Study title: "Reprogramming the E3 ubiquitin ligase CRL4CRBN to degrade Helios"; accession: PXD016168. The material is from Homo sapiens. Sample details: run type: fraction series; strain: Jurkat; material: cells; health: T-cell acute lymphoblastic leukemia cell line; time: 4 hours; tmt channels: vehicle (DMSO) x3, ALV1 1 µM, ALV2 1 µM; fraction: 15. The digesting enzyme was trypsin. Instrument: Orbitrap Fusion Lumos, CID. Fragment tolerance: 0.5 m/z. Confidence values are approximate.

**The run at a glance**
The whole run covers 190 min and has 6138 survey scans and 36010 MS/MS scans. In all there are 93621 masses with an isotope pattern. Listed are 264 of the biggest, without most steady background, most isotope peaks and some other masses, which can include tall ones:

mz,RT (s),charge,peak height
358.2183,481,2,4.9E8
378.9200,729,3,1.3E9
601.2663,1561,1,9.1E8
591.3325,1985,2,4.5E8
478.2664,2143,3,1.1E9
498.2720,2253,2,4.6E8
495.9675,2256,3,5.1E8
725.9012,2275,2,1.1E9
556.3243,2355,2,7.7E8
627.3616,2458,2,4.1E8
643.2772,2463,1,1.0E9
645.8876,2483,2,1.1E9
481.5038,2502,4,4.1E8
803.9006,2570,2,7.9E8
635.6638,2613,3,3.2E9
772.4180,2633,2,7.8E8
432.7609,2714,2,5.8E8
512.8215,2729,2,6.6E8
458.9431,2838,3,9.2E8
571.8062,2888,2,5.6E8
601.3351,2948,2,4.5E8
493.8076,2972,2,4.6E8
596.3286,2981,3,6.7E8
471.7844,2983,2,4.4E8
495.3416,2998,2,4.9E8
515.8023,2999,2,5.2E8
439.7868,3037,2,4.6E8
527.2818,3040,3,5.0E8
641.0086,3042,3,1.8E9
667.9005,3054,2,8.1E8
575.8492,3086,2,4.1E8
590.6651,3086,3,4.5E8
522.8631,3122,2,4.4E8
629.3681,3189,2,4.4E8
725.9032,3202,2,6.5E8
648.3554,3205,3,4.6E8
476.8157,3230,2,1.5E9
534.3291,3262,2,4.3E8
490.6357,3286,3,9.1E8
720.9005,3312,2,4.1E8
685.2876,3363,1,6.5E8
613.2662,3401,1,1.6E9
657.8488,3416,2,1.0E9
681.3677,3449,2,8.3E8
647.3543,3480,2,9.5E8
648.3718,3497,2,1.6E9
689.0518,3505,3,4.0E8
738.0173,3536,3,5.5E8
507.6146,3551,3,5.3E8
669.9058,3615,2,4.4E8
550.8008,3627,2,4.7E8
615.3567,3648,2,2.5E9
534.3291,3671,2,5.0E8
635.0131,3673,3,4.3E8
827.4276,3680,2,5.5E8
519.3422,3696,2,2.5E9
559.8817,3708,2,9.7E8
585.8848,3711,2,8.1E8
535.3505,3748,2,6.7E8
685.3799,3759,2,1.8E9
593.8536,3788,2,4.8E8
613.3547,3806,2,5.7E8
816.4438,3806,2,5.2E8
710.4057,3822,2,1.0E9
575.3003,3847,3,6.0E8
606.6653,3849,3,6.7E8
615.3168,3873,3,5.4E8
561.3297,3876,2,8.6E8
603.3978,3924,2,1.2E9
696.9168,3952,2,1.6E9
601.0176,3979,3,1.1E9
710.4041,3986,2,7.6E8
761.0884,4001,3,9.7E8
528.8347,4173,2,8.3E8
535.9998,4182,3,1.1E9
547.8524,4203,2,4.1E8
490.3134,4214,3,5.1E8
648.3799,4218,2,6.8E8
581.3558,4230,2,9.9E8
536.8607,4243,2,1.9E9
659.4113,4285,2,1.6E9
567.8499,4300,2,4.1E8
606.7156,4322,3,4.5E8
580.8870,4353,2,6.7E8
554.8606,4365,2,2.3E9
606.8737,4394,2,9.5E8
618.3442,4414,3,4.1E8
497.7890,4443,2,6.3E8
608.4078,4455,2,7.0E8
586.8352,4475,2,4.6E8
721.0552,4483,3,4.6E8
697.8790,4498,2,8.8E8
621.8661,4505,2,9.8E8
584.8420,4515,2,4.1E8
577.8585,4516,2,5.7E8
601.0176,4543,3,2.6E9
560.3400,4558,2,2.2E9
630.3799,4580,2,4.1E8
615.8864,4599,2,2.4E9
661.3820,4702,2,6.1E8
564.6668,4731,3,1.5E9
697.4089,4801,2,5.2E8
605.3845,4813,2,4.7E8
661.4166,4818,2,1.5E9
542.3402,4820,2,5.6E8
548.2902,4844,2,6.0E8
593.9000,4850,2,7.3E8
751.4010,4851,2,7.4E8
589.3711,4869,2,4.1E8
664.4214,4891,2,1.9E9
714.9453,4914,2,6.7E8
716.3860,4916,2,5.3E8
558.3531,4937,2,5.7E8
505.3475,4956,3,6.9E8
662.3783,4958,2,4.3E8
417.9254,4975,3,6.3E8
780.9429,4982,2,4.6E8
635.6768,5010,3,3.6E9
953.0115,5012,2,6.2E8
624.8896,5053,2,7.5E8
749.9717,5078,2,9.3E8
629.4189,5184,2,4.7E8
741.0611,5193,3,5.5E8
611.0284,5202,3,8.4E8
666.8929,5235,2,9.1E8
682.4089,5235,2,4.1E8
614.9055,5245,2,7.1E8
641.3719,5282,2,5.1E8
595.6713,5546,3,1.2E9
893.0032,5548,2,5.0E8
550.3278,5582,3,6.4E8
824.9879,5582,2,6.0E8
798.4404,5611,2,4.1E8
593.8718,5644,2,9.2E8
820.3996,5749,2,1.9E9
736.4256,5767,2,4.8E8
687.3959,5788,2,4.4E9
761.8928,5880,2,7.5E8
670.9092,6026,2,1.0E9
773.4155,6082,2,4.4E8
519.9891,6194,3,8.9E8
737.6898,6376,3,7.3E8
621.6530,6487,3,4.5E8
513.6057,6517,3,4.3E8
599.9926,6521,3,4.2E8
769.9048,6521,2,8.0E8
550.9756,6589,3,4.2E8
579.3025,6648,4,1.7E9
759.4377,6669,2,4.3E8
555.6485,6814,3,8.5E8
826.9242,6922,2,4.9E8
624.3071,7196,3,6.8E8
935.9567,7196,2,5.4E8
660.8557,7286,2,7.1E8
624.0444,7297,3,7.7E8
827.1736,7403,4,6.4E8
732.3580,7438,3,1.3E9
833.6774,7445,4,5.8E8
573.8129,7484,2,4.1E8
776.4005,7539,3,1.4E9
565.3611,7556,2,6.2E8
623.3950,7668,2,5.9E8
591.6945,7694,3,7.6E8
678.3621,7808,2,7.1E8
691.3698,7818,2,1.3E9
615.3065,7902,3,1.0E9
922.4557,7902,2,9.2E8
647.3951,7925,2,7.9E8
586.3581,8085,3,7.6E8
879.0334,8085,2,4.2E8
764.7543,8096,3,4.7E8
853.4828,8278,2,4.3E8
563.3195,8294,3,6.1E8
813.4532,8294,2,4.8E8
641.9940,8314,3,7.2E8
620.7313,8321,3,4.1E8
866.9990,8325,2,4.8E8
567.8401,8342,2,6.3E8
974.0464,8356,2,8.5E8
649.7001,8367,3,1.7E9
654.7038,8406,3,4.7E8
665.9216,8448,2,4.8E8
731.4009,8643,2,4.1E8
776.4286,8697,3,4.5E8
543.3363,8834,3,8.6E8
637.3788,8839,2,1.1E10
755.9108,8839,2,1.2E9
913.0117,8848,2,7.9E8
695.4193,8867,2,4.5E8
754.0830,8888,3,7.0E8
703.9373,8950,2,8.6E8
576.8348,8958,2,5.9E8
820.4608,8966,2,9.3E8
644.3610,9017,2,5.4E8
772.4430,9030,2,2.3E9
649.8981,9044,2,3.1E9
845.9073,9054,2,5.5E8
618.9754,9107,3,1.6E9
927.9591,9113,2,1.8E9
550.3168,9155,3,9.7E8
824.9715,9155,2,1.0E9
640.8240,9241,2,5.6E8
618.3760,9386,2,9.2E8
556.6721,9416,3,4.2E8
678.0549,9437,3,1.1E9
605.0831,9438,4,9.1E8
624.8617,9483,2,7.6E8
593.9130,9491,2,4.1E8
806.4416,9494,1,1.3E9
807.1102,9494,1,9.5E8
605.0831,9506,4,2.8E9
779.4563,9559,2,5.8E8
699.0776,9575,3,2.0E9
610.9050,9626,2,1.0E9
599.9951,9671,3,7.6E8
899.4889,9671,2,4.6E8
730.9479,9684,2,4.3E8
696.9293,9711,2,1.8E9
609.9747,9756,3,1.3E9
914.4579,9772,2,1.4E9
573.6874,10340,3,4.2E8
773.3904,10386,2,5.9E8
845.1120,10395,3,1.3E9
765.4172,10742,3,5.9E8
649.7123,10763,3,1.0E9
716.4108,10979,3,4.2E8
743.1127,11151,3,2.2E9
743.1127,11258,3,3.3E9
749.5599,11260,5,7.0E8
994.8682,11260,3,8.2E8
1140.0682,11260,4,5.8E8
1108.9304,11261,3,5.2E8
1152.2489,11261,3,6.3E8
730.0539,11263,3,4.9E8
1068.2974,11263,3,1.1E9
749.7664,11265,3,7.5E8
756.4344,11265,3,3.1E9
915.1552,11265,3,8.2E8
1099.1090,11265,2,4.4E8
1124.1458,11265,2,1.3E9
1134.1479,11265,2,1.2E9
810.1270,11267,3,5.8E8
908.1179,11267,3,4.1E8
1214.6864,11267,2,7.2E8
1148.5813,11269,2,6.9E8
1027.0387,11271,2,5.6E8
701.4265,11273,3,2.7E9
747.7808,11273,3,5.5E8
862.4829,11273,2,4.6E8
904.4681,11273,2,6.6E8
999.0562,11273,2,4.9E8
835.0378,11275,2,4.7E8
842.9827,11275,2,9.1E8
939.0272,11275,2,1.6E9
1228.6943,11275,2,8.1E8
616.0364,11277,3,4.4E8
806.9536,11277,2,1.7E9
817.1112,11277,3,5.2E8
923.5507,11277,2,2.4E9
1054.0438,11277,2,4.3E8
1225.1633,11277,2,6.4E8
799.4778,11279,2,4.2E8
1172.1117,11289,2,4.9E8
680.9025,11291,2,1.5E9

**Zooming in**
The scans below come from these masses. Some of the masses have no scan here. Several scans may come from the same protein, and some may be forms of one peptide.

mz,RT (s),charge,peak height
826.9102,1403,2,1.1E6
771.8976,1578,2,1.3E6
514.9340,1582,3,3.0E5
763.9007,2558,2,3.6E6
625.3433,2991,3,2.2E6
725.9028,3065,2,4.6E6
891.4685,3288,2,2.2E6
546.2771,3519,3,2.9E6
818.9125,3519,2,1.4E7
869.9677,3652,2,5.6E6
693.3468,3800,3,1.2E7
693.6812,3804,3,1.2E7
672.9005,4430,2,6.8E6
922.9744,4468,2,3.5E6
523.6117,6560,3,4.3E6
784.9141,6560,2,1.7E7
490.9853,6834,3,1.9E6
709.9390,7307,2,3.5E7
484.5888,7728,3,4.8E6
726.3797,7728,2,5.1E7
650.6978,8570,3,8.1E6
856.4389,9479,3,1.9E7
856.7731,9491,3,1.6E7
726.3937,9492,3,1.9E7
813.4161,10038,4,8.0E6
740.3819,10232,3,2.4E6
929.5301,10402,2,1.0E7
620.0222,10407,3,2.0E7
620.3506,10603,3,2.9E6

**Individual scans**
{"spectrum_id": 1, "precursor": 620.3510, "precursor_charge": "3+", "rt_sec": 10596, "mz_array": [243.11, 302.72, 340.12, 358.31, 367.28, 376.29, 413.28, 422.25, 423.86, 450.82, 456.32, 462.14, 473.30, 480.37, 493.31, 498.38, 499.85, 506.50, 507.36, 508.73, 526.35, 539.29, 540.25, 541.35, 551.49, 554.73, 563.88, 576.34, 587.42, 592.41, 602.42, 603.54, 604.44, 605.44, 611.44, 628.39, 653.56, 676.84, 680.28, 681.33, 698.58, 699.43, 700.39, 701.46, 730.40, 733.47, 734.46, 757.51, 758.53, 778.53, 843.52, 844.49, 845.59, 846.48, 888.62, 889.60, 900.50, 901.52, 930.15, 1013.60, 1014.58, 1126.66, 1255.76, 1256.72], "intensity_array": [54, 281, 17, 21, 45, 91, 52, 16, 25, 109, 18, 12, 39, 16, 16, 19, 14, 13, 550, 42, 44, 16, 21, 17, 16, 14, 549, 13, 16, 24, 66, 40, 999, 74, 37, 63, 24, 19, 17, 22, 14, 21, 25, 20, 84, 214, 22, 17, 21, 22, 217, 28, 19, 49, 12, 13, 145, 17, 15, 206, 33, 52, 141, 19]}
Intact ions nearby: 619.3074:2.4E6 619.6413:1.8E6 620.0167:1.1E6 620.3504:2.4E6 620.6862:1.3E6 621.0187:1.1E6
Peptide call: (tmt)-DNN(deam)GVIGLLEPMK(tmt) [moderate] / (tmt)-DN(deam)NGVIGLLEPMK(tmt) [very weak]
Positional isomers that this scan does not fully resolve.
From: Regulator of chromosome condensation (RCC1, P18754)
Marked peaks (top candidate): 604.44 is y(3)+, 507.36 is y(2)+, 563.88 is b(9)++, 302.72 is y(3)++, 843.52 is b(6)+, 733.47 is y(4)+, 1013.60 is b(8)+, 900.50 is b(7)+, 1255.76 is b(10)+, 450.82 is b(7)++, 376.29 is y(1)+, 730.40 is b(5)+, 605.44 is y(3)+ isotope, 628.39 is b(10)++, 1126.66 is b(9)+, 413.28 is b(6)-H2O++, 846.48 is y(5)+, 367.28 is y(4)++, 508.73 is y(7)++, 1014.58 is b(8)+ isotope, 844.49 is b(6)+ isotope, 423.86 is y(5)++, 734.46 is y(4)+ isotope, 358.31 is y(1)-H2O+, 1256.72 is b(10)+ isotope, 901.52 is b(7)+ isotope

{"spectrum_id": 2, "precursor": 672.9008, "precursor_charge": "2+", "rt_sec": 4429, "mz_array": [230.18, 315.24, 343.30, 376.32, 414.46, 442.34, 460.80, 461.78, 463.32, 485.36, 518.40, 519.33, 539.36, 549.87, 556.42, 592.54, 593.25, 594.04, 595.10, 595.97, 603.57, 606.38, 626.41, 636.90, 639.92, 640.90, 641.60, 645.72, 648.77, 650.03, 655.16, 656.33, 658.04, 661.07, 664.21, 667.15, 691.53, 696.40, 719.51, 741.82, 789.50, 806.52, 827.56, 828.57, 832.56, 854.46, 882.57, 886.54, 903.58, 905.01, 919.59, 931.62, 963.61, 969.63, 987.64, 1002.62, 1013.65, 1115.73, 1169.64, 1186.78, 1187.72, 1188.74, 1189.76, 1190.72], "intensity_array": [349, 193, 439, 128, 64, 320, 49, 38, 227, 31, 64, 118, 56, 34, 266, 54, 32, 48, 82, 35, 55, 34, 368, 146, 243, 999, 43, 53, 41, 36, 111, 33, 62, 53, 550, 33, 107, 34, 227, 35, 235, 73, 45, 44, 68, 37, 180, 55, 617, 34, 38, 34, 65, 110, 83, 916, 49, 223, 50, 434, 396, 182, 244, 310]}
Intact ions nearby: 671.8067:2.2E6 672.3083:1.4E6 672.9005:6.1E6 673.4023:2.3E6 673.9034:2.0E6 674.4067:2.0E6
Peptide call: (tmt)-IVNYYSK(tmt) [very strong]
From: Inositol-pentakisphosphate 2-kinase (IPPK, Q9H8X2)
Marked peaks: 1002.62 is y(6)+, 903.58 is y(5)+, 664.21 is parent-H2O++, 343.30 is b(1)+, 626.41 is y(3)+, 442.34 is b(2)+, 556.42 is b(3)+, 789.50 is y(4)+, 463.32 is y(2)+, 719.51 is b(4)+, 315.24 is a(1)+, 882.57 is b(5)+, 376.32 is y(1)+, 969.63 is b(6)+, 691.53 is a(4)+, 414.46 is a(2)+, 539.36 is b(3)-NH3+, 886.54 is y(5)-NH3+

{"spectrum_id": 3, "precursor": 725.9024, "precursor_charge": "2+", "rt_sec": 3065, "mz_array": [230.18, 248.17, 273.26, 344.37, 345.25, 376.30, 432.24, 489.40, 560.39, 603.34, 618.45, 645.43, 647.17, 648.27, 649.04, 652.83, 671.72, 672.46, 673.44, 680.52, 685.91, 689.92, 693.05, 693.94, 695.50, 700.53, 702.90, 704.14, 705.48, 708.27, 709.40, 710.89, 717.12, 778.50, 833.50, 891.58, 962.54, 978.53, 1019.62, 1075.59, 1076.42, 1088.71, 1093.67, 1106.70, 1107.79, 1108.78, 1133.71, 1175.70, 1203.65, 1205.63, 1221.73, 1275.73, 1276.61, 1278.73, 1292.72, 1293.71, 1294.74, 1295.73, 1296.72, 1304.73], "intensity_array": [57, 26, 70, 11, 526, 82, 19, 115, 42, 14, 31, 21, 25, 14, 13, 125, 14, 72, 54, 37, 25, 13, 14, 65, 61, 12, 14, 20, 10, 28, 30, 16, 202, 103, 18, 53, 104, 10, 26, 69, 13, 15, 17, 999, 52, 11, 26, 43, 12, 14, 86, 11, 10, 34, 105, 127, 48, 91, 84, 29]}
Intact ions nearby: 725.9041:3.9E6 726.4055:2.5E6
Peptide call: (tmt)-DSQIC(cam)ELK(tmt) [very strong]
From: Mesencephalic astrocyte-derived neurotrophic factor (MANF, P55145) (or a close relative)
Marked peaks: 1106.70 is y(7)+, 345.25 is b(1)+, 717.12 is parent-H2O++, 489.40 is y(2)+, 962.54 is b(6)+, 778.50 is y(4)+, 376.30 is y(1)+, 1075.59 is b(7)+, 673.44 is b(4)+, 891.58 is y(5)+, 1107.79 is y(7)+ isotope, 560.39 is b(3)+, 618.45 is y(3)+, 1019.62 is y(6)+, 645.43 is a(4)+, 833.50 is b(5)+, 1076.42 is b(7)+ isotope

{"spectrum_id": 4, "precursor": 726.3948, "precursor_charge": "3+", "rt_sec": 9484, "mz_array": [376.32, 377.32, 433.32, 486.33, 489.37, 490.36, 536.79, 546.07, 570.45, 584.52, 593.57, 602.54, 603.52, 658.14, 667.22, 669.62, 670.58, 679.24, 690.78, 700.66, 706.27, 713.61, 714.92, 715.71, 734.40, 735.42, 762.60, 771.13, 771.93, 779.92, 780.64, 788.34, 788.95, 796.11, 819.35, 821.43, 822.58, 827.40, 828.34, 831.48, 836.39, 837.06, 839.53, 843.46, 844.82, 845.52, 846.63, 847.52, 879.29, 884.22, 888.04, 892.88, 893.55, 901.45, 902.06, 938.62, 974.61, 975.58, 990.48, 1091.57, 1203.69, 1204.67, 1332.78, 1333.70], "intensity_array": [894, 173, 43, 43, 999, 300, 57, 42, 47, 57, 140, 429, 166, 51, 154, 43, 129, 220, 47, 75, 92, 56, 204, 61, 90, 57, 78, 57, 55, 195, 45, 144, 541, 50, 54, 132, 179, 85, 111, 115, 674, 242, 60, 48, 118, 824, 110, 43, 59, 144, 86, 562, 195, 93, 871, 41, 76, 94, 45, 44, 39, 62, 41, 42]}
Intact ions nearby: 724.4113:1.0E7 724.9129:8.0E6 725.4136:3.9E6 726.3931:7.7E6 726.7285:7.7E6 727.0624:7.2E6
Peptide call: DRDVTFSPATIENELIK(tmt) [very strong]
From: Mesencephalic astrocyte-derived neurotrophic factor (MANF, P55145)
Marked peaks: 489.37 is y(2)+, 376.32 is y(1)+, 845.52 is y(5)+, 602.54 is y(3)+ or b(11)++, 490.36 is y(2)+ isotope, 679.24 is y(10)++, 714.92 is b(13)-H2O++, 377.32 is y(1)+ isotope, 667.22 is b(12)++, 788.34 is b(14)++, 593.57 is b(11)-H2O++, 821.43 is b(7)+, 844.82 is b(15)++, 901.45 is b(16)++ or b(8)-NH3+, 734.40 is b(6)+, 974.61 is y(6)+, 536.79 is b(10)-H2O++, 584.52 is y(3)-H2O+, 796.11 is y(12)++, 1333.70 is b(12)+ isotope, 1332.78 is b(12)+, 1203.69 is b(11)+

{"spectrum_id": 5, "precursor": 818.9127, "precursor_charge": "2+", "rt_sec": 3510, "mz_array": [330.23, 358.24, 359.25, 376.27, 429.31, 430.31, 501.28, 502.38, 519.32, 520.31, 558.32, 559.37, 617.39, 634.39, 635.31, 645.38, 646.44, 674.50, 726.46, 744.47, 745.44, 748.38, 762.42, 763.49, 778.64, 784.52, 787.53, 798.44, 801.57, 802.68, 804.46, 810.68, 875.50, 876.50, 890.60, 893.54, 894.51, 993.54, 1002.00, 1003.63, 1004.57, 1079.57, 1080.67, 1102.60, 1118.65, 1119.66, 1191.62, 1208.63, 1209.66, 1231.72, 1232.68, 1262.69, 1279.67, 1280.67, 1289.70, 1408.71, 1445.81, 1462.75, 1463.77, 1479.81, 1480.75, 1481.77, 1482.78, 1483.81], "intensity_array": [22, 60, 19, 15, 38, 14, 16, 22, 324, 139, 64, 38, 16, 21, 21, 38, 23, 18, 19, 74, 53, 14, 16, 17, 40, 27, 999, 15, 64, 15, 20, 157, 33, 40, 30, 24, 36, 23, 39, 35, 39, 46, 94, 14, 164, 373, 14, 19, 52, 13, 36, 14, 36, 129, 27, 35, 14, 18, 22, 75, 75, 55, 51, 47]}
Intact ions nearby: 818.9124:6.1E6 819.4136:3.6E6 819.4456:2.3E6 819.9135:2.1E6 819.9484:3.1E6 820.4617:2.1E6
Peptide call: (tmt)-QAESVMQDLGSSR [very strong]
From: E3 ubiquitin-protein ligase TRIP12 (TRIP12, Q14669)
Marked peaks: 519.32 is y(5)+, 1118.65 is b(8)+, 810.68 is parent-NH3++, 520.31 is y(5)+ isotope, 558.32 is b(3)+, 358.24 is b(1)+, 1079.57 is y(10)+, 876.50 is y(8)-NH3+, 645.38 is b(4)+, 429.31 is b(2)+, 1279.67 is y(12)+, 1003.63 is b(7)+, 893.54 is y(8)+, 330.23 is a(1)+, 502.38 is y(5)-NH3+, 634.39 is y(6)+, 359.25 is b(1)+ isotope, 726.46 is b(5)-H2O+, 1462.75 is b(12)+, 430.31 is b(2)+ isotope, 1231.72 is b(9)+

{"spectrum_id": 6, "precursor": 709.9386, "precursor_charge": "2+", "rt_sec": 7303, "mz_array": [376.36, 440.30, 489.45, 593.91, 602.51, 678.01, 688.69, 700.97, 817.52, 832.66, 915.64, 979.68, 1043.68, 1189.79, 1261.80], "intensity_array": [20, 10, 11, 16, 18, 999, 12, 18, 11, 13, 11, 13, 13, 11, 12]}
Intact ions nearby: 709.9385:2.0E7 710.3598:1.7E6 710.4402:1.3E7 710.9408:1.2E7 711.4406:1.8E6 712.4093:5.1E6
Peptide call: (tmt)-PLM(ox)TELLK(tmt) [strong]
From: Transportin-1 (TNPO1, Q92973) (or a close relative)
Marked peaks: 376.36 is y(1)+, 602.51 is y(3)+, 1043.68 is b(7)+, 489.45 is y(2)+, 817.52 is b(5)+

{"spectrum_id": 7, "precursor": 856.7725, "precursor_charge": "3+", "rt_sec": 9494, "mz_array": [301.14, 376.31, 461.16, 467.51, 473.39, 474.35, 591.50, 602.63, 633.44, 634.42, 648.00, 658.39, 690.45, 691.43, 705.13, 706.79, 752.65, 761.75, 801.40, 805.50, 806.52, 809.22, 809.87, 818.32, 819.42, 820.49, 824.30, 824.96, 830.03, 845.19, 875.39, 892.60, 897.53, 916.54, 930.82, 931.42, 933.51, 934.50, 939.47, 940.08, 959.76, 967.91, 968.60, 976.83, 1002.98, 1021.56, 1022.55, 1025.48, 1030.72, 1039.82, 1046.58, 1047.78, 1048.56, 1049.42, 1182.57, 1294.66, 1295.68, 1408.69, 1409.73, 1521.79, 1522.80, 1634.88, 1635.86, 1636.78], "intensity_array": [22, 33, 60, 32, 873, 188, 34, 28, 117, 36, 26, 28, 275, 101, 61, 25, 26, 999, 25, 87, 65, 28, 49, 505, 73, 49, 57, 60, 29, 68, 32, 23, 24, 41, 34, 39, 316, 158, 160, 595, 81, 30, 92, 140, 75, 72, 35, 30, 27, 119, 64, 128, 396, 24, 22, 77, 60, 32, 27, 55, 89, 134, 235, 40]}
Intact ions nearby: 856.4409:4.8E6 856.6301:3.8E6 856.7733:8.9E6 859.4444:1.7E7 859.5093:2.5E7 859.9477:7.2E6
Peptide call: (tmt)-VNNTFSEC(cam)LNLINEGC(cam)PK(tmt) isolated at M+1 [strong] / (tmt)-VNNTFSEC(cam)LN(deam)LINEGC(cam)PK(tmt) [very weak]
The 1 Da shift has two readings: isotope or deamidation.
From: Cytoskeleton-associated protein 2 (CKAP2, Q8WWK9)
Marked peaks (top candidate): 761.75 is b(11)++, 473.39 is y(2)+, 818.32 is b(12)++, 933.51 is y(6)+, 690.45 is y(4)+, 474.35 is y(2)+ isotope, 939.47 is b(14)++, 934.50 is y(6)+ isotope, 1634.88 is b(12)+, 1047.78 is b(16)++, 633.44 is y(3)+, 691.43 is y(4)+ isotope, 805.50 is b(5)+, 1294.66 is b(9)+, 1021.56 is b(7)+, 1046.58 is y(7)+, 705.13 is b(10)++, 1295.68 is b(9)+ isotope, 1521.79 is b(11)+, 916.54 is y(6)-NH3+, 634.42 is y(3)+ isotope, 1022.55 is b(7)+ isotope, 376.31 is y(1)+, 1408.69 is b(10)+, 658.39 is b(4)+, 1409.73 is b(10)+ isotope, 648.00 is b(9)++, 801.40 is y(5)-H2O+, 892.60 is b(6)+

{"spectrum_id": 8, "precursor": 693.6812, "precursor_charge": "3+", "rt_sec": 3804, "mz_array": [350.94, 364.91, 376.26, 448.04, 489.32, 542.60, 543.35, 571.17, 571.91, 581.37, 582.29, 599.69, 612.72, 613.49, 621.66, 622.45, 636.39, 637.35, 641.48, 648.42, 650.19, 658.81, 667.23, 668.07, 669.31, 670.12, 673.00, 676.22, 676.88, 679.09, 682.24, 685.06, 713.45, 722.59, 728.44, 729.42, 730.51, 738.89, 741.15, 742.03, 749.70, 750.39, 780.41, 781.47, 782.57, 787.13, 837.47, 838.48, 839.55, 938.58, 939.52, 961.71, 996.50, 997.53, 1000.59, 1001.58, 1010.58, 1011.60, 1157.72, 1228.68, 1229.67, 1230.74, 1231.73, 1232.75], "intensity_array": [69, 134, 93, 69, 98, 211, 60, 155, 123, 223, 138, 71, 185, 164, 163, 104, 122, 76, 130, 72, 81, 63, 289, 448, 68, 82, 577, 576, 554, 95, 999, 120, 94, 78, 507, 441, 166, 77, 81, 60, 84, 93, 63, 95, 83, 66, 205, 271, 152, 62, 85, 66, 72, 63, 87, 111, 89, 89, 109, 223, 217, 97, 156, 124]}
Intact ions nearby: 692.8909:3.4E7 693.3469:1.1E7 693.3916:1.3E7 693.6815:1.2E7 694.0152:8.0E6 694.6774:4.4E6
Peptide call: (tmt)-VHDFPSGN(deam)GTGGSFSLNR [weak] / (tmt)-VHDFPSGNGTGGSFSLNR isolated at M+1 [weak]
The 1 Da shift has two readings: isotope or deamidation.
From: E3 ubiquitin-protein ligase TRIP12 (TRIP12, Q14669)
Marked peaks (top candidate): 676.22 is y(14)++, 728.44 is b(4)+, 581.37 is b(3)+, 837.47 is y(8)+, 571.17 is b(9)++, 364.91 is b(4)++, 641.48 is b(11)-H2O++, 636.39 is y(5)+, 489.32 is y(4)+, 679.09 is b(12)++, 713.45 is b(13)-H2O++, 722.59 is b(13)++, 787.13 is b(14)-H2O++, 780.41 is y(7)+, 938.58 is y(9)+

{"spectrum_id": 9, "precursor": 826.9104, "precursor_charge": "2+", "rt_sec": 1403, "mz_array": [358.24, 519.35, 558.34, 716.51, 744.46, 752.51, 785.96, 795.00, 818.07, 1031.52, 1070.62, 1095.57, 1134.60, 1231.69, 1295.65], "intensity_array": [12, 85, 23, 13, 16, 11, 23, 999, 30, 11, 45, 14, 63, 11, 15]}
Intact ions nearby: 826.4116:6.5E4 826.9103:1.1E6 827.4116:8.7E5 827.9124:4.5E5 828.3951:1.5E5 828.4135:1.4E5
Relative to scan 5, the neutral mass is about 16.00 Da heavier. Shared peaks include that scan's b(1)+, b(3)+ and y(5)+. Moved by the same mass: that scan's b(8)+ to 1134.60, y(10)+ to 1095.57, y(12)+ to 1295.65.
Peptide call: (tmt)-QAESVM(ox)QDLGSSR [strong]
From: E3 ubiquitin-protein ligase TRIP12 (TRIP12, Q14669)
Marked peaks: 519.35 is y(5)+, 1134.60 is b(8)+, 818.07 is parent-H2O++, 558.34 is b(3)+, 1295.65 is y(12)+, 1095.57 is y(10)+, 716.51 is a(5)+, 358.24 is b(1)+

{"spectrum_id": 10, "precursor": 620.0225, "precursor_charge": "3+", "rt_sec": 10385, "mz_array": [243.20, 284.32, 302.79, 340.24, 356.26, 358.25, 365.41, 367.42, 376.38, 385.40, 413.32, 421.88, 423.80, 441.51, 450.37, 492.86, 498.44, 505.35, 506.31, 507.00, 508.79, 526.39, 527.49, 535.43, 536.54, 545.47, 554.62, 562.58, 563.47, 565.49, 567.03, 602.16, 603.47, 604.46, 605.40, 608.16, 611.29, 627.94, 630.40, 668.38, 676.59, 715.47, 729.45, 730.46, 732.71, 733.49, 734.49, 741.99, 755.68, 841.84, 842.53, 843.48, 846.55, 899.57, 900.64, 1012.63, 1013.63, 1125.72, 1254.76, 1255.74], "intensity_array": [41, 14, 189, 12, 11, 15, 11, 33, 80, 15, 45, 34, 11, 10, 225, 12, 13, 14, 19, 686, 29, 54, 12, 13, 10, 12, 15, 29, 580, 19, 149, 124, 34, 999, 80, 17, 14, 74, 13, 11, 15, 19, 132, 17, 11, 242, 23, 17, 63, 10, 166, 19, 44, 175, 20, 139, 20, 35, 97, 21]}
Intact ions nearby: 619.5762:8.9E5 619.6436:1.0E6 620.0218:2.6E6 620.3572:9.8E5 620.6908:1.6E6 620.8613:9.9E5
Peptide call: (tmt)-DNNGVIGLLEPMK(tmt) [very strong]
From: Regulator of chromosome condensation (RCC1, P18754)
Marked peaks: 604.46 is y(3)+, 507.00 is b(8)++, 563.47 is b(9)++, 733.49 is y(4)+, 450.37 is b(7)++, 302.79 is y(3)++, 899.57 is b(7)+, 842.53 is b(6)+, 1012.63 is b(8)+, 729.45 is b(5)+, 1254.76 is b(10)+, 376.38 is y(1)+, 605.40 is y(3)+ isotope, 627.94 is b(10)++, 846.55 is y(5)+, 1125.72 is b(9)+, 421.88 is b(6)++, 367.42 is y(4)++, 508.79 is y(7)++, 734.49 is y(4)+ isotope, 1255.74 is b(10)+ isotope, 1013.63 is b(8)+ isotope, 900.64 is b(7)+ isotope, 843.48 is b(6)+ isotope, 730.46 is b(5)+ isotope

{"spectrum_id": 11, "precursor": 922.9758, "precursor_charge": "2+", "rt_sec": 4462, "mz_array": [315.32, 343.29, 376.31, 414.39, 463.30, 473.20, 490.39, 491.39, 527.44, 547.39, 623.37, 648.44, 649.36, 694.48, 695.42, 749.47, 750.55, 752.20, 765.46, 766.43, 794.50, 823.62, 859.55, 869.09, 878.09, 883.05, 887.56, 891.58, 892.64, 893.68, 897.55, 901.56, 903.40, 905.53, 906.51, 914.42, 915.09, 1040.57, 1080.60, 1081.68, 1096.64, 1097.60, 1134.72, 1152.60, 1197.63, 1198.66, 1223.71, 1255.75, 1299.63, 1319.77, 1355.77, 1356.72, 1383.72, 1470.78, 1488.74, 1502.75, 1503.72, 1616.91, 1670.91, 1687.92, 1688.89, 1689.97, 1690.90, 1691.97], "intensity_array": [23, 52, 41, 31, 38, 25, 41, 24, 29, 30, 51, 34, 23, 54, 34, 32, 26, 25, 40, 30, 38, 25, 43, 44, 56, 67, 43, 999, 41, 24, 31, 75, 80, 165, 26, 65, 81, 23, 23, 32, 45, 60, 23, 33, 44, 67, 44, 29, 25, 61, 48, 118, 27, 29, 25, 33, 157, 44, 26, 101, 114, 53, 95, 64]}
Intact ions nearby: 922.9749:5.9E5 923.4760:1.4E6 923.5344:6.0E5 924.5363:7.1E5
Peptide call: (tmt)-LFGTTGNC(cam)AAC(cam)SK(tmt) [very strong]
From: Rhombotin-1 (LMO1, P25800)
Marked peaks: 694.48 is y(4)+, 343.29 is b(1)+, 623.37 is y(3)+, 1355.77 is y(11)+, 1096.64 is y(8)+, 1197.63 is y(9)+, 490.39 is b(2)+, 376.31 is y(1)+, 765.46 is y(5)+, 648.44 is b(4)+, 1502.75 is y(12)+, 749.47 is b(5)+, 547.39 is b(3)+, 315.32 is a(1)+, 1080.60 is b(8)+, 1134.72 is b(9)-NH3+

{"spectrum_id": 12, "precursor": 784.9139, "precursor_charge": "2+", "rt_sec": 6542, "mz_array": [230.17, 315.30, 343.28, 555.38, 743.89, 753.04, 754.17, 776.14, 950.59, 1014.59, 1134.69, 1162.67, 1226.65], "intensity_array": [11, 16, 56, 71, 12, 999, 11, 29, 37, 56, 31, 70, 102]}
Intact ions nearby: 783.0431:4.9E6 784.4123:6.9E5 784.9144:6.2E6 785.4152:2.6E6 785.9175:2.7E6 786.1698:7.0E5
Peptide call: (tmt)-LPDYSSIEIM(ox)R [strong]
From: E3 ubiquitin-protein ligase TRIP12 (TRIP12, Q14669)
Marked peaks: 1226.65 is y(10)+, 555.38 is b(3)+, 343.28 is b(1)+, 1014.59 is y(8)+, 1134.69 is b(8)+, 776.14 is parent-H2O++, 315.30 is a(1)+

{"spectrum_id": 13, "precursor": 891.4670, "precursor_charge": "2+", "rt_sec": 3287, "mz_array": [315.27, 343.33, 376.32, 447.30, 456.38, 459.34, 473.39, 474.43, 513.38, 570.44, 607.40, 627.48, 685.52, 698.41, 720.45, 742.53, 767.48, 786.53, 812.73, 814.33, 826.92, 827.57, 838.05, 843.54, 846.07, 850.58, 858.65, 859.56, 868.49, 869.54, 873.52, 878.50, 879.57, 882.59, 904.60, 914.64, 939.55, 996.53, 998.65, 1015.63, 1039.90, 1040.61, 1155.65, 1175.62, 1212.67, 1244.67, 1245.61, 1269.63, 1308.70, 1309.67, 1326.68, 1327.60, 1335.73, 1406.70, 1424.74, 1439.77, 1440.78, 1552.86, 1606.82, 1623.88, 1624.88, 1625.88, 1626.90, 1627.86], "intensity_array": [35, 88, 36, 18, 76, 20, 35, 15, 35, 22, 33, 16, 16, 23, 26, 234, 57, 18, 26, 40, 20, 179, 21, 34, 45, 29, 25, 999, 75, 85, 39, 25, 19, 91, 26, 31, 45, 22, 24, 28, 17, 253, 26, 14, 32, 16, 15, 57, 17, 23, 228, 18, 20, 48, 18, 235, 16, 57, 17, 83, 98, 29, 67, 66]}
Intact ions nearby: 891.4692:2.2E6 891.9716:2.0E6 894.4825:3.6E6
Peptide call: (tmt)-IIGGGDTATC(cam)C(cam)AK(tmt) [very strong]
From: Phosphoglycerate kinase 1 (PGK1, P00558)
Marked peaks: 1040.61 is y(7)+, 1439.77 is y(12)+, 742.53 is b(6)+, 1326.68 is y(11)+, 882.59 is parent-H2O++, 343.33 is b(1)+, 456.38 is b(2)+, 868.49 is y(5)+, 767.48 is y(4)+, 1269.63 is y(10)+, 1406.70 is b(12)+, 939.55 is y(6)+, 376.32 is y(1)+, 315.27 is a(1)+, 513.38 is b(3)+, 843.54 is b(7)+, 607.40 is y(3)+, 1212.67 is y(9)+, 914.64 is b(8)+, 850.58 is y(5)-H2O+, 1015.63 is b(9)+, 720.45 is y(12)++, 1155.65 is y(8)+, 998.65 is b(9)-NH3+, 1309.67 is y(11)-NH3+, 570.44 is b(4)+, 1335.73 is b(11)+, 1327.60 is y(11)+ isotope, 447.30 is y(2)+, 1308.70 is y(11)-H2O+, 627.48 is b(5)+, 1440.78 is y(12)+ isotope, 1175.62 is b(10)+

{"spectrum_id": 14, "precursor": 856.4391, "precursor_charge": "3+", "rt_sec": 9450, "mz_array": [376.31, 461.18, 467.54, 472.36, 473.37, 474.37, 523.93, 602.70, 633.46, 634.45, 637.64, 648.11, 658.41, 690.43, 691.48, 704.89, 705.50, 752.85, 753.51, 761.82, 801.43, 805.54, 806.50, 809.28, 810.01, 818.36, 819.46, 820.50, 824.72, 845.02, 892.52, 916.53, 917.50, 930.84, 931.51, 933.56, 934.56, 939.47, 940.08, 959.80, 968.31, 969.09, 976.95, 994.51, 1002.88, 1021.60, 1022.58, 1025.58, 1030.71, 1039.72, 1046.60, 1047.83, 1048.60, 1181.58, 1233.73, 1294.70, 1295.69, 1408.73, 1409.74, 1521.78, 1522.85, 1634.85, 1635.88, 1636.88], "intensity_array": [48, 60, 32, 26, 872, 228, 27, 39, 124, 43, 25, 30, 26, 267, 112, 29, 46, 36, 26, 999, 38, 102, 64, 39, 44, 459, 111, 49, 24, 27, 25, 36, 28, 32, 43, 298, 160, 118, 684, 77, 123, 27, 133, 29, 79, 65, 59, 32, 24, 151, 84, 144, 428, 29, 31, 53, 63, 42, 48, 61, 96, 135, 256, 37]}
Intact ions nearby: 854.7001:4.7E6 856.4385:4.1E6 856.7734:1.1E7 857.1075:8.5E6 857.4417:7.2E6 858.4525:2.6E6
Peptide call: (tmt)-VNNTFSEC(cam)LNLINEGC(cam)PK(tmt) [very strong]
From: Cytoskeleton-associated protein 2 (CKAP2, Q8WWK9)
Marked peaks: 761.82 is b(11)++, 473.37 is y(2)+, 818.36 is b(12)++, 933.56 is y(6)+, 690.43 is y(4)+, 474.37 is y(2)+ isotope, 934.56 is y(6)+ isotope, 1047.83 is b(16)++, 1634.85 is b(12)+, 633.46 is y(3)+, 968.31 is b(15)++, 939.47 is b(14)++, 691.48 is y(4)+ isotope, 819.46 is y(5)+, 805.54 is b(5)+, 1046.60 is y(7)+, 1021.60 is b(7)+, 806.50 is b(5)+ isotope, 1521.78 is b(11)+, 1294.70 is b(9)+, 820.50 is y(5)+ isotope, 376.31 is y(1)+, 634.45 is y(3)+ isotope, 1408.73 is b(10)+, 801.43 is y(5)-H2O+, 916.53 is y(6)-NH3+, 648.11 is b(9)++, 1181.58 is b(8)+, 704.89 is b(10)++, 523.93 is y(7)++, 658.41 is b(4)+, 892.52 is b(6)+, 637.64 is y(9)++

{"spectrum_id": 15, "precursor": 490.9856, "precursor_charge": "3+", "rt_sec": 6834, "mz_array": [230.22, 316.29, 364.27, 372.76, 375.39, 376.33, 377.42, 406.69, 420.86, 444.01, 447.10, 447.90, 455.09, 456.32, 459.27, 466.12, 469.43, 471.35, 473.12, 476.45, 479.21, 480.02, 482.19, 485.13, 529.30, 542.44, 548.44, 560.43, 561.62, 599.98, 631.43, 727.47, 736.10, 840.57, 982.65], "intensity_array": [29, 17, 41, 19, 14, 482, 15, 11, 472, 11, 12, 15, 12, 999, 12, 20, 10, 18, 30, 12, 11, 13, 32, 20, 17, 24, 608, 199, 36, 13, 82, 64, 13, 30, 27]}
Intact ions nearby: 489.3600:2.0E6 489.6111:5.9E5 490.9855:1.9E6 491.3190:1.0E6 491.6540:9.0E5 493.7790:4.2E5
Peptide call: (tmt)-ALQGQLAALK(tmt) [very strong]
From: Centrosomal protein of 104 kDa (CEP104, O60308)
Marked peaks: 456.32 is b(7)++, 548.44 is b(9)++, 376.33 is y(1)+, 420.86 is b(6)++, 560.43 is y(3)+, 631.43 is y(4)+, 727.47 is b(5)+, 561.62 is y(3)+ isotope, 840.57 is b(6)+, 982.65 is b(8)+, 377.42 is y(1)+ isotope

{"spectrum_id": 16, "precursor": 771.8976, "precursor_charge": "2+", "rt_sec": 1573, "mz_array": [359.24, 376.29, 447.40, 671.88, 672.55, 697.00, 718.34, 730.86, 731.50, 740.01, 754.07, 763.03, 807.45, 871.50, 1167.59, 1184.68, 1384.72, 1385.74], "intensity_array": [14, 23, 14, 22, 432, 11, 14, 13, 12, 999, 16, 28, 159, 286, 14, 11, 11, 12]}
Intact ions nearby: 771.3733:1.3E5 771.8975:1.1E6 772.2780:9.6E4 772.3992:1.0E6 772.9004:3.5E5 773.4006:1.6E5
Peptide call: (tmt)-EM(ox)SYDPQAK(tmt) [very strong]
From: Probable ATP-dependent RNA helicase DHX34 (DHX34, Q14147)
Marked peaks: 672.55 is y(4)+, 871.50 is b(5)+, 763.03 is parent-H2O++, 376.29 is y(1)+, 447.40 is y(2)+, 1184.68 is y(8)+

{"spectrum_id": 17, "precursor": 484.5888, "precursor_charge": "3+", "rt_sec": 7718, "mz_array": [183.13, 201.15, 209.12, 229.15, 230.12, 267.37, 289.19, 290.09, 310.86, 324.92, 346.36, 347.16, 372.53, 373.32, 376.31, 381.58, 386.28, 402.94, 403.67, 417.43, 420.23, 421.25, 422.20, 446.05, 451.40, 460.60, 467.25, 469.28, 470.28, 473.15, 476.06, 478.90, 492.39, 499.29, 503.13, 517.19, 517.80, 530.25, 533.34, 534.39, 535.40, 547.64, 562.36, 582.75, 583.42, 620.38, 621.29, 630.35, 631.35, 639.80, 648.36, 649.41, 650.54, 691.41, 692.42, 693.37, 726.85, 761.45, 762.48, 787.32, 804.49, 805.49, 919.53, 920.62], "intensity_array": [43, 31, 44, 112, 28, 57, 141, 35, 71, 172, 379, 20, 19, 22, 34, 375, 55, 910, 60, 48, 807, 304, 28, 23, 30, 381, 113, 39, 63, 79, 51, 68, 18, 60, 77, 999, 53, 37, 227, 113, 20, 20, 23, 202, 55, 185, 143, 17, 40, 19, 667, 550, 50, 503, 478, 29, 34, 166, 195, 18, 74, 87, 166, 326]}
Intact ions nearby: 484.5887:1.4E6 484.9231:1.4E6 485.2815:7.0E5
Peptide call: (tmt)-FNEALDIMNR [very strong]
From: Tuftelin-interacting protein 11 (TFIP11, Q9UBB9)
Marked peaks: 517.19 is b(7)++, 402.94 is b(5)++, 420.23 is y(3)+, 648.36 is y(5)+, 691.41 is b(4)+, 460.60 is b(6)++, 346.36 is b(4)++, 381.58 is y(6)++, 421.25 is y(3)+ isotope, 533.34 is y(4)+, 582.75 is b(8)++, 620.38 is b(3)+, 324.92 is y(5)++, 761.45 is y(6)+, 919.53 is b(6)+, 289.19 is y(2)+, 804.49 is b(5)+

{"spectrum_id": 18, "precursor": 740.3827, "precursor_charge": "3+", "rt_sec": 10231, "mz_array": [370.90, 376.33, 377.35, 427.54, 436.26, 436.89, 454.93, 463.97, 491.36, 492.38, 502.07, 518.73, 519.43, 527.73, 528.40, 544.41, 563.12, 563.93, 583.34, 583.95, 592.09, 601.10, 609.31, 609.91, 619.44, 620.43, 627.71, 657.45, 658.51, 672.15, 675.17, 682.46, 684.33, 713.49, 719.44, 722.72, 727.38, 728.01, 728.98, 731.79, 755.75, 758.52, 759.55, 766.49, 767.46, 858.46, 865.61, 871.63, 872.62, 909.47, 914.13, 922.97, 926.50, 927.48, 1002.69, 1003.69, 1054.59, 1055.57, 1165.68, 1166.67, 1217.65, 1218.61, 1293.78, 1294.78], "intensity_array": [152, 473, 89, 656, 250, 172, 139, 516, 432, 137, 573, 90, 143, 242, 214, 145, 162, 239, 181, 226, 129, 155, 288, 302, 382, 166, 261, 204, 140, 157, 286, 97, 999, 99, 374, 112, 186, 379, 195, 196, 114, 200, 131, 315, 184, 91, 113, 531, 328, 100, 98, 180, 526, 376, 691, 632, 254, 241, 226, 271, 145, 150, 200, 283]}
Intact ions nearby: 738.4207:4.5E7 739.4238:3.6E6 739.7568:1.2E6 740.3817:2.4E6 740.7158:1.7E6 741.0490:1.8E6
Peptide call: (tmt)-SNILTLMYQC(cam)M(ox)QDK(tmt) [very strong]
From: Transportin-1 (TNPO1, Q92973)
Marked peaks: 1002.69 is b(7)+, 502.07 is b(7)++, 871.63 is b(6)+, 926.50 is y(5)+, 463.97 is y(5)++, 376.33 is y(1)+, 491.36 is y(2)+, 619.44 is y(3)+, 927.48 is y(5)+ isotope, 872.62 is b(6)+ isotope, 766.49 is y(4)+, 609.31 is y(7)++, 675.17 is y(8)++, 1054.59 is y(6)+, 1165.68 is b(8)+, 657.45 is b(4)+, 758.52 is b(5)+, 1293.78 is b(9)+, 727.38 is b(10)++, 767.46 is y(4)+ isotope, 583.34 is b(8)++, 620.43 is y(3)+ isotope, 544.41 is b(3)+, 1217.65 is y(7)+, 492.38 is y(2)+ isotope, 909.47 is y(5)-NH3+, 377.35 is y(1)+ isotope

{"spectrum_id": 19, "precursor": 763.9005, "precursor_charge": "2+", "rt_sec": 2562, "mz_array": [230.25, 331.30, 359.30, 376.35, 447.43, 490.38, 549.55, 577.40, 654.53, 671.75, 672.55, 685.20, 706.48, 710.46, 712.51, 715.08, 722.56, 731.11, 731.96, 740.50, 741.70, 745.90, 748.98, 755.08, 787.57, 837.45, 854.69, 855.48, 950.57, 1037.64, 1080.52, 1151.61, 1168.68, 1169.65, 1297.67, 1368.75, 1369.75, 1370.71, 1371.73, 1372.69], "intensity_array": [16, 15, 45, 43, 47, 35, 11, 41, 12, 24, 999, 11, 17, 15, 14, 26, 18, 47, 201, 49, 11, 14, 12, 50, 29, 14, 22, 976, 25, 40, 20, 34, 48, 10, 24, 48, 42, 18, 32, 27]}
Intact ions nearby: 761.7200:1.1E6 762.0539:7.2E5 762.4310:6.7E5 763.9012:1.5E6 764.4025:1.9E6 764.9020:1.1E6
Compared with scan 16, this peptide measures about 15.99 Da lighter. Shared peaks include that scan's y(1)+, y(2)+ and y(4)+. Shifted by that mass: that scan's b(5)+ to 855.48, y(8)+ to 1168.68.
Peptide call: (tmt)-EMSYDPQAK(tmt) [very strong]
From: Probable ATP-dependent RNA helicase DHX34 (DHX34, Q14147)
Marked peaks: 672.55 is y(4)+, 855.48 is b(5)+, 755.08 is parent-H2O++, 740.50 is b(4)+, 1168.68 is y(8)+, 447.43 is y(2)+, 376.35 is y(1)+, 577.40 is b(3)+, 1037.64 is y(7)+, 490.38 is b(2)+, 787.57 is y(5)+, 950.57 is y(6)+, 1080.52 is b(7)+, 331.30 is a(1)+, 837.45 is b(5)-H2O+, 741.70 is b(4)+ isotope, 1169.65 is y(8)+ isotope

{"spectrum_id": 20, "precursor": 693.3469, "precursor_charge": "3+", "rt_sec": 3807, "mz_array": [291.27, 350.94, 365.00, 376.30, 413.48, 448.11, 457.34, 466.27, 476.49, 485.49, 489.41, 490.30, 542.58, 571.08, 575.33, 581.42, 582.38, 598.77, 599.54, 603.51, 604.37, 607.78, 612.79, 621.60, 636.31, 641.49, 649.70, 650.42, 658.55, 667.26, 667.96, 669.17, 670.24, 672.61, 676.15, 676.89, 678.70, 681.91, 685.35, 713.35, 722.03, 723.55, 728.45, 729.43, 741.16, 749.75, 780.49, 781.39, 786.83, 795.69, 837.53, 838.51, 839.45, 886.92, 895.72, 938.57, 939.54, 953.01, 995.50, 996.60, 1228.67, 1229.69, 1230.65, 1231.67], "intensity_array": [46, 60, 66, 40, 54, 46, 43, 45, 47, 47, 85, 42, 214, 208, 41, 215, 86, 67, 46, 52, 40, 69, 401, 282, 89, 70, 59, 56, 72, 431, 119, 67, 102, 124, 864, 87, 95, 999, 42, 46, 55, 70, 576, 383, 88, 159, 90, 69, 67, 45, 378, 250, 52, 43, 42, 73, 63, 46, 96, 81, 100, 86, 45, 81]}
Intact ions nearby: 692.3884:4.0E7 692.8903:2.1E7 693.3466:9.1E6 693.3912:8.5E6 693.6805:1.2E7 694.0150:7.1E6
Peptide call: (tmt)-VHDFPSGNGTGGSFSLNR [very strong]
From: E3 ubiquitin-protein ligase TRIP12 (TRIP12, Q14669)
Marked peaks: 676.15 is y(14)++, 728.45 is b(4)+, 837.53 is y(8)+, 621.60 is b(10)++, 838.51 is y(8)+ isotope, 581.42 is b(3)+, 542.58 is b(8)++, 571.08 is b(9)++, 749.75 is y(15)++, 995.50 is y(10)+, 678.70 is b(12)++, 780.49 is y(7)+, 636.31 is y(5)+, 582.38 is b(3)+ isotope, 489.41 is y(4)+, 938.57 is y(9)+, 723.55 is y(6)+, 722.03 is b(13)++, 413.48 is b(5)++, 485.49 is b(7)++, 291.27 is b(3)++, 795.69 is b(14)++, 466.27 is b(2)+, 895.72 is b(16)++

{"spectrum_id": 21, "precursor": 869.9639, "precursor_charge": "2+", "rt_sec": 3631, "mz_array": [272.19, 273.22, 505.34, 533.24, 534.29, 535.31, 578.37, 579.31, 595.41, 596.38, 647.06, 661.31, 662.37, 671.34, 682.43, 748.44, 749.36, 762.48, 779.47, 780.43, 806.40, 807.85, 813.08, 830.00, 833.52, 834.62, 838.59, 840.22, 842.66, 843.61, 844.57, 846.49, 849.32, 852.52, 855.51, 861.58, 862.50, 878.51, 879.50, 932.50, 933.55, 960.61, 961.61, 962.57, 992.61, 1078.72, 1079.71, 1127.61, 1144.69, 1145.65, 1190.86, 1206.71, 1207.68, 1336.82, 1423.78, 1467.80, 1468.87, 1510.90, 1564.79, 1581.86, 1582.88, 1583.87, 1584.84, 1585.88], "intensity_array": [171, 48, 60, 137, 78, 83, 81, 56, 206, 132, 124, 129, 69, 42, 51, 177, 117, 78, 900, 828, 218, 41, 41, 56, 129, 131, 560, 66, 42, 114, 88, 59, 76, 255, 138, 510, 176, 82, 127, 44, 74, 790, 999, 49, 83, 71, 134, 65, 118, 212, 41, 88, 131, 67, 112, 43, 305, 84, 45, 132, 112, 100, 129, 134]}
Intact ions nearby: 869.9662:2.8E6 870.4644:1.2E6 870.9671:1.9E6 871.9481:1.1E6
Peptide call: (tmt)-SSEQSLVPSPPEPR [very strong]
From: Evolutionarily conserved signaling intermediate in Toll pathway, mitochondrial (ECSIT, Q9BQ95)
Marked peaks: 779.47 is y(7)+, 960.61 is b(7)+, 595.41 is y(5)+, 748.44 is b(5)+, 272.19 is y(2)+, 533.24 is b(3)+, 833.52 is a(6)+, 661.31 is b(4)+, 1144.69 is b(9)+, 843.61 is b(6)-H2O+, 1206.71 is y(11)+, 878.51 is y(8)+, 578.37 is y(5)-NH3+, 762.48 is y(7)-NH3+, 1078.72 is y(10)+, 662.37 is b(4)+ isotope, 1127.61 is b(9)-NH3+, 505.34 is a(3)+, 682.43 is y(6)+, 1564.79 is b(13)+, 932.50 is a(7)+, 1467.80 is b(12)+

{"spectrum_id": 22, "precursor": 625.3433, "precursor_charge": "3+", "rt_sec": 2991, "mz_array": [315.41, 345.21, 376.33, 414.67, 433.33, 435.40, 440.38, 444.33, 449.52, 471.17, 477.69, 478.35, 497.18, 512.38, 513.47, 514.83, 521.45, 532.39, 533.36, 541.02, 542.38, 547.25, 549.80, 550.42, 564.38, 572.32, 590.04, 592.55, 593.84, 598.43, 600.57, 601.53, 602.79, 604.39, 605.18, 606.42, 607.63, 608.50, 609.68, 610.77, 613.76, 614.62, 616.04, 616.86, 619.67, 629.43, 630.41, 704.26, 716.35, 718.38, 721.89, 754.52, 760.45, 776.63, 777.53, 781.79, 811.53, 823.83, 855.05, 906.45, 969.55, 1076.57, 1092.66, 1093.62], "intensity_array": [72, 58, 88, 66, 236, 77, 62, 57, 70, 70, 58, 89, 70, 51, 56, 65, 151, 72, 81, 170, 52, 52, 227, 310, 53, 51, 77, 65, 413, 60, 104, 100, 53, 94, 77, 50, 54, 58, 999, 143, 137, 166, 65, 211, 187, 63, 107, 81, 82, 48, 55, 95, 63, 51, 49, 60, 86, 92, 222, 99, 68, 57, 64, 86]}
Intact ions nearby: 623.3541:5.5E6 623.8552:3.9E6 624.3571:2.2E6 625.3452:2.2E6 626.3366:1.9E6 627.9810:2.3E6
Peptide call: (tmt)-VDTNTHGSGFPVGK(tmt) [strong]
From: Protein Jumonji (JARID2, Q92833)
Marked peaks: 433.33 is y(2)+, 549.80 is b(9)++, 619.67 is parent-H2O+++, 541.02 is b(9)-H2O++, 521.45 is b(8)++, 376.33 is y(1)+, 716.35 is y(12)++, 532.39 is y(3)+, 629.43 is y(4)+, 760.45 is b(5)+, 608.50 is y(10)++, 444.33 is b(2)+, 776.63 is y(5)+

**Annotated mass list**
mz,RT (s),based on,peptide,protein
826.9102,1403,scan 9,(tmt)-QAESVM(ox)QDLGSSR,TRIP12
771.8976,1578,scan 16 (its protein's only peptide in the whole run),(tmt)-EM(ox)SYDPQAK(tmt),DHX34 (rests on one peptide)
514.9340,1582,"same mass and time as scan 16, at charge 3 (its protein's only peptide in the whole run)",(tmt)-EM(ox)SYDPQAK(tmt),DHX34 (rests on one peptide)
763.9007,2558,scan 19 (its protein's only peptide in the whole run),(tmt)-EMSYDPQAK(tmt),DHX34 (rests on one peptide)
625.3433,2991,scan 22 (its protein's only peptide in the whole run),(tmt)-VDTNTHGSGFPVGK(tmt),JARID2 (rests on one peptide)
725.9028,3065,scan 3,(tmt)-DSQIC(cam)ELK(tmt),MANF (or a close relative)
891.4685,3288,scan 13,(tmt)-IIGGGDTATC(cam)C(cam)AK(tmt),PGK1
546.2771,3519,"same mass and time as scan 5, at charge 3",(tmt)-QAESVMQDLGSSR,TRIP12
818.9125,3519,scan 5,(tmt)-QAESVMQDLGSSR,TRIP12
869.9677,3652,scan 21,(tmt)-SSEQSLVPSPPEPR,ECSIT
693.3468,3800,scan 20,(tmt)-VHDFPSGNGTGGSFSLNR,TRIP12
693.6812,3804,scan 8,(tmt)-VHDFPSGN(deam)GTGGSFSLNR (uncertain),TRIP12
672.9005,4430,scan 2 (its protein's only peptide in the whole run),(tmt)-IVNYYSK(tmt),IPPK (rests on one peptide)
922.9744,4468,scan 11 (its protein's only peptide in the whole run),(tmt)-LFGTTGNC(cam)AAC(cam)SK(tmt),LMO1 (rests on one peptide)
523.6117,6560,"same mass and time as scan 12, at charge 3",(tmt)-LPDYSSIEIM(ox)R,TRIP12
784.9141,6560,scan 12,(tmt)-LPDYSSIEIM(ox)R,TRIP12
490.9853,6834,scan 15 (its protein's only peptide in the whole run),(tmt)-ALQGQLAALK(tmt),CEP104 (rests on one peptide)
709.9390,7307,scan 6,(tmt)-PLM(ox)TELLK(tmt),TNPO1 (or a close relative)
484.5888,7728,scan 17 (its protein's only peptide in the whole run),(tmt)-FNEALDIMNR,TFIP11 (rests on one peptide)
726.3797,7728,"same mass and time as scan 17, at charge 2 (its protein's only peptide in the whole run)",(tmt)-FNEALDIMNR,TFIP11 (rests on one peptide)
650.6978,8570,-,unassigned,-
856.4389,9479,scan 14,(tmt)-VNNTFSEC(cam)LNLINEGC(cam)PK(tmt),CKAP2
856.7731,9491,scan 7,(tmt)-VNNTFSEC(cam)LNLINEGC(cam)PK(tmt) isolated at M+1,CKAP2
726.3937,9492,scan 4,DRDVTFSPATIENELIK(tmt),MANF
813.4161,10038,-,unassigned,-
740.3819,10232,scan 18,(tmt)-SNILTLMYQC(cam)M(ox)QDK(tmt),TNPO1
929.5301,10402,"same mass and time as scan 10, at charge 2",(tmt)-DNNGVIGLLEPMK(tmt),RCC1
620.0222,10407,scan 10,(tmt)-DNNGVIGLLEPMK(tmt),RCC1
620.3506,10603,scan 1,(tmt)-DNN(deam)GVIGLLEPMK(tmt) (site uncertain),RCC1

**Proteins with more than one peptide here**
- Scans 3 and 4: 2 peptides of Mesencephalic astrocyte-derived neurotrophic factor (MANF, P55145). These scans cover residues 46-62 and 113-120 of its 182 residues. 1 of the peptides could also come from a close relative.
- Scans 5, 8, 9, 12 and 20: 3 peptides of E3 ubiquitin-protein ligase TRIP12 (TRIP12, Q14669). These scans cover residues 1236-1253, 1601-1613 and 1965-1975 of its 1992 residues.
- Scans 6 and 18: 2 peptides of Transportin-1 (TNPO1, Q92973). These scans cover residues 488-495 and 674-687 of its 898 residues. 1 of the peptides could also come from a close relative.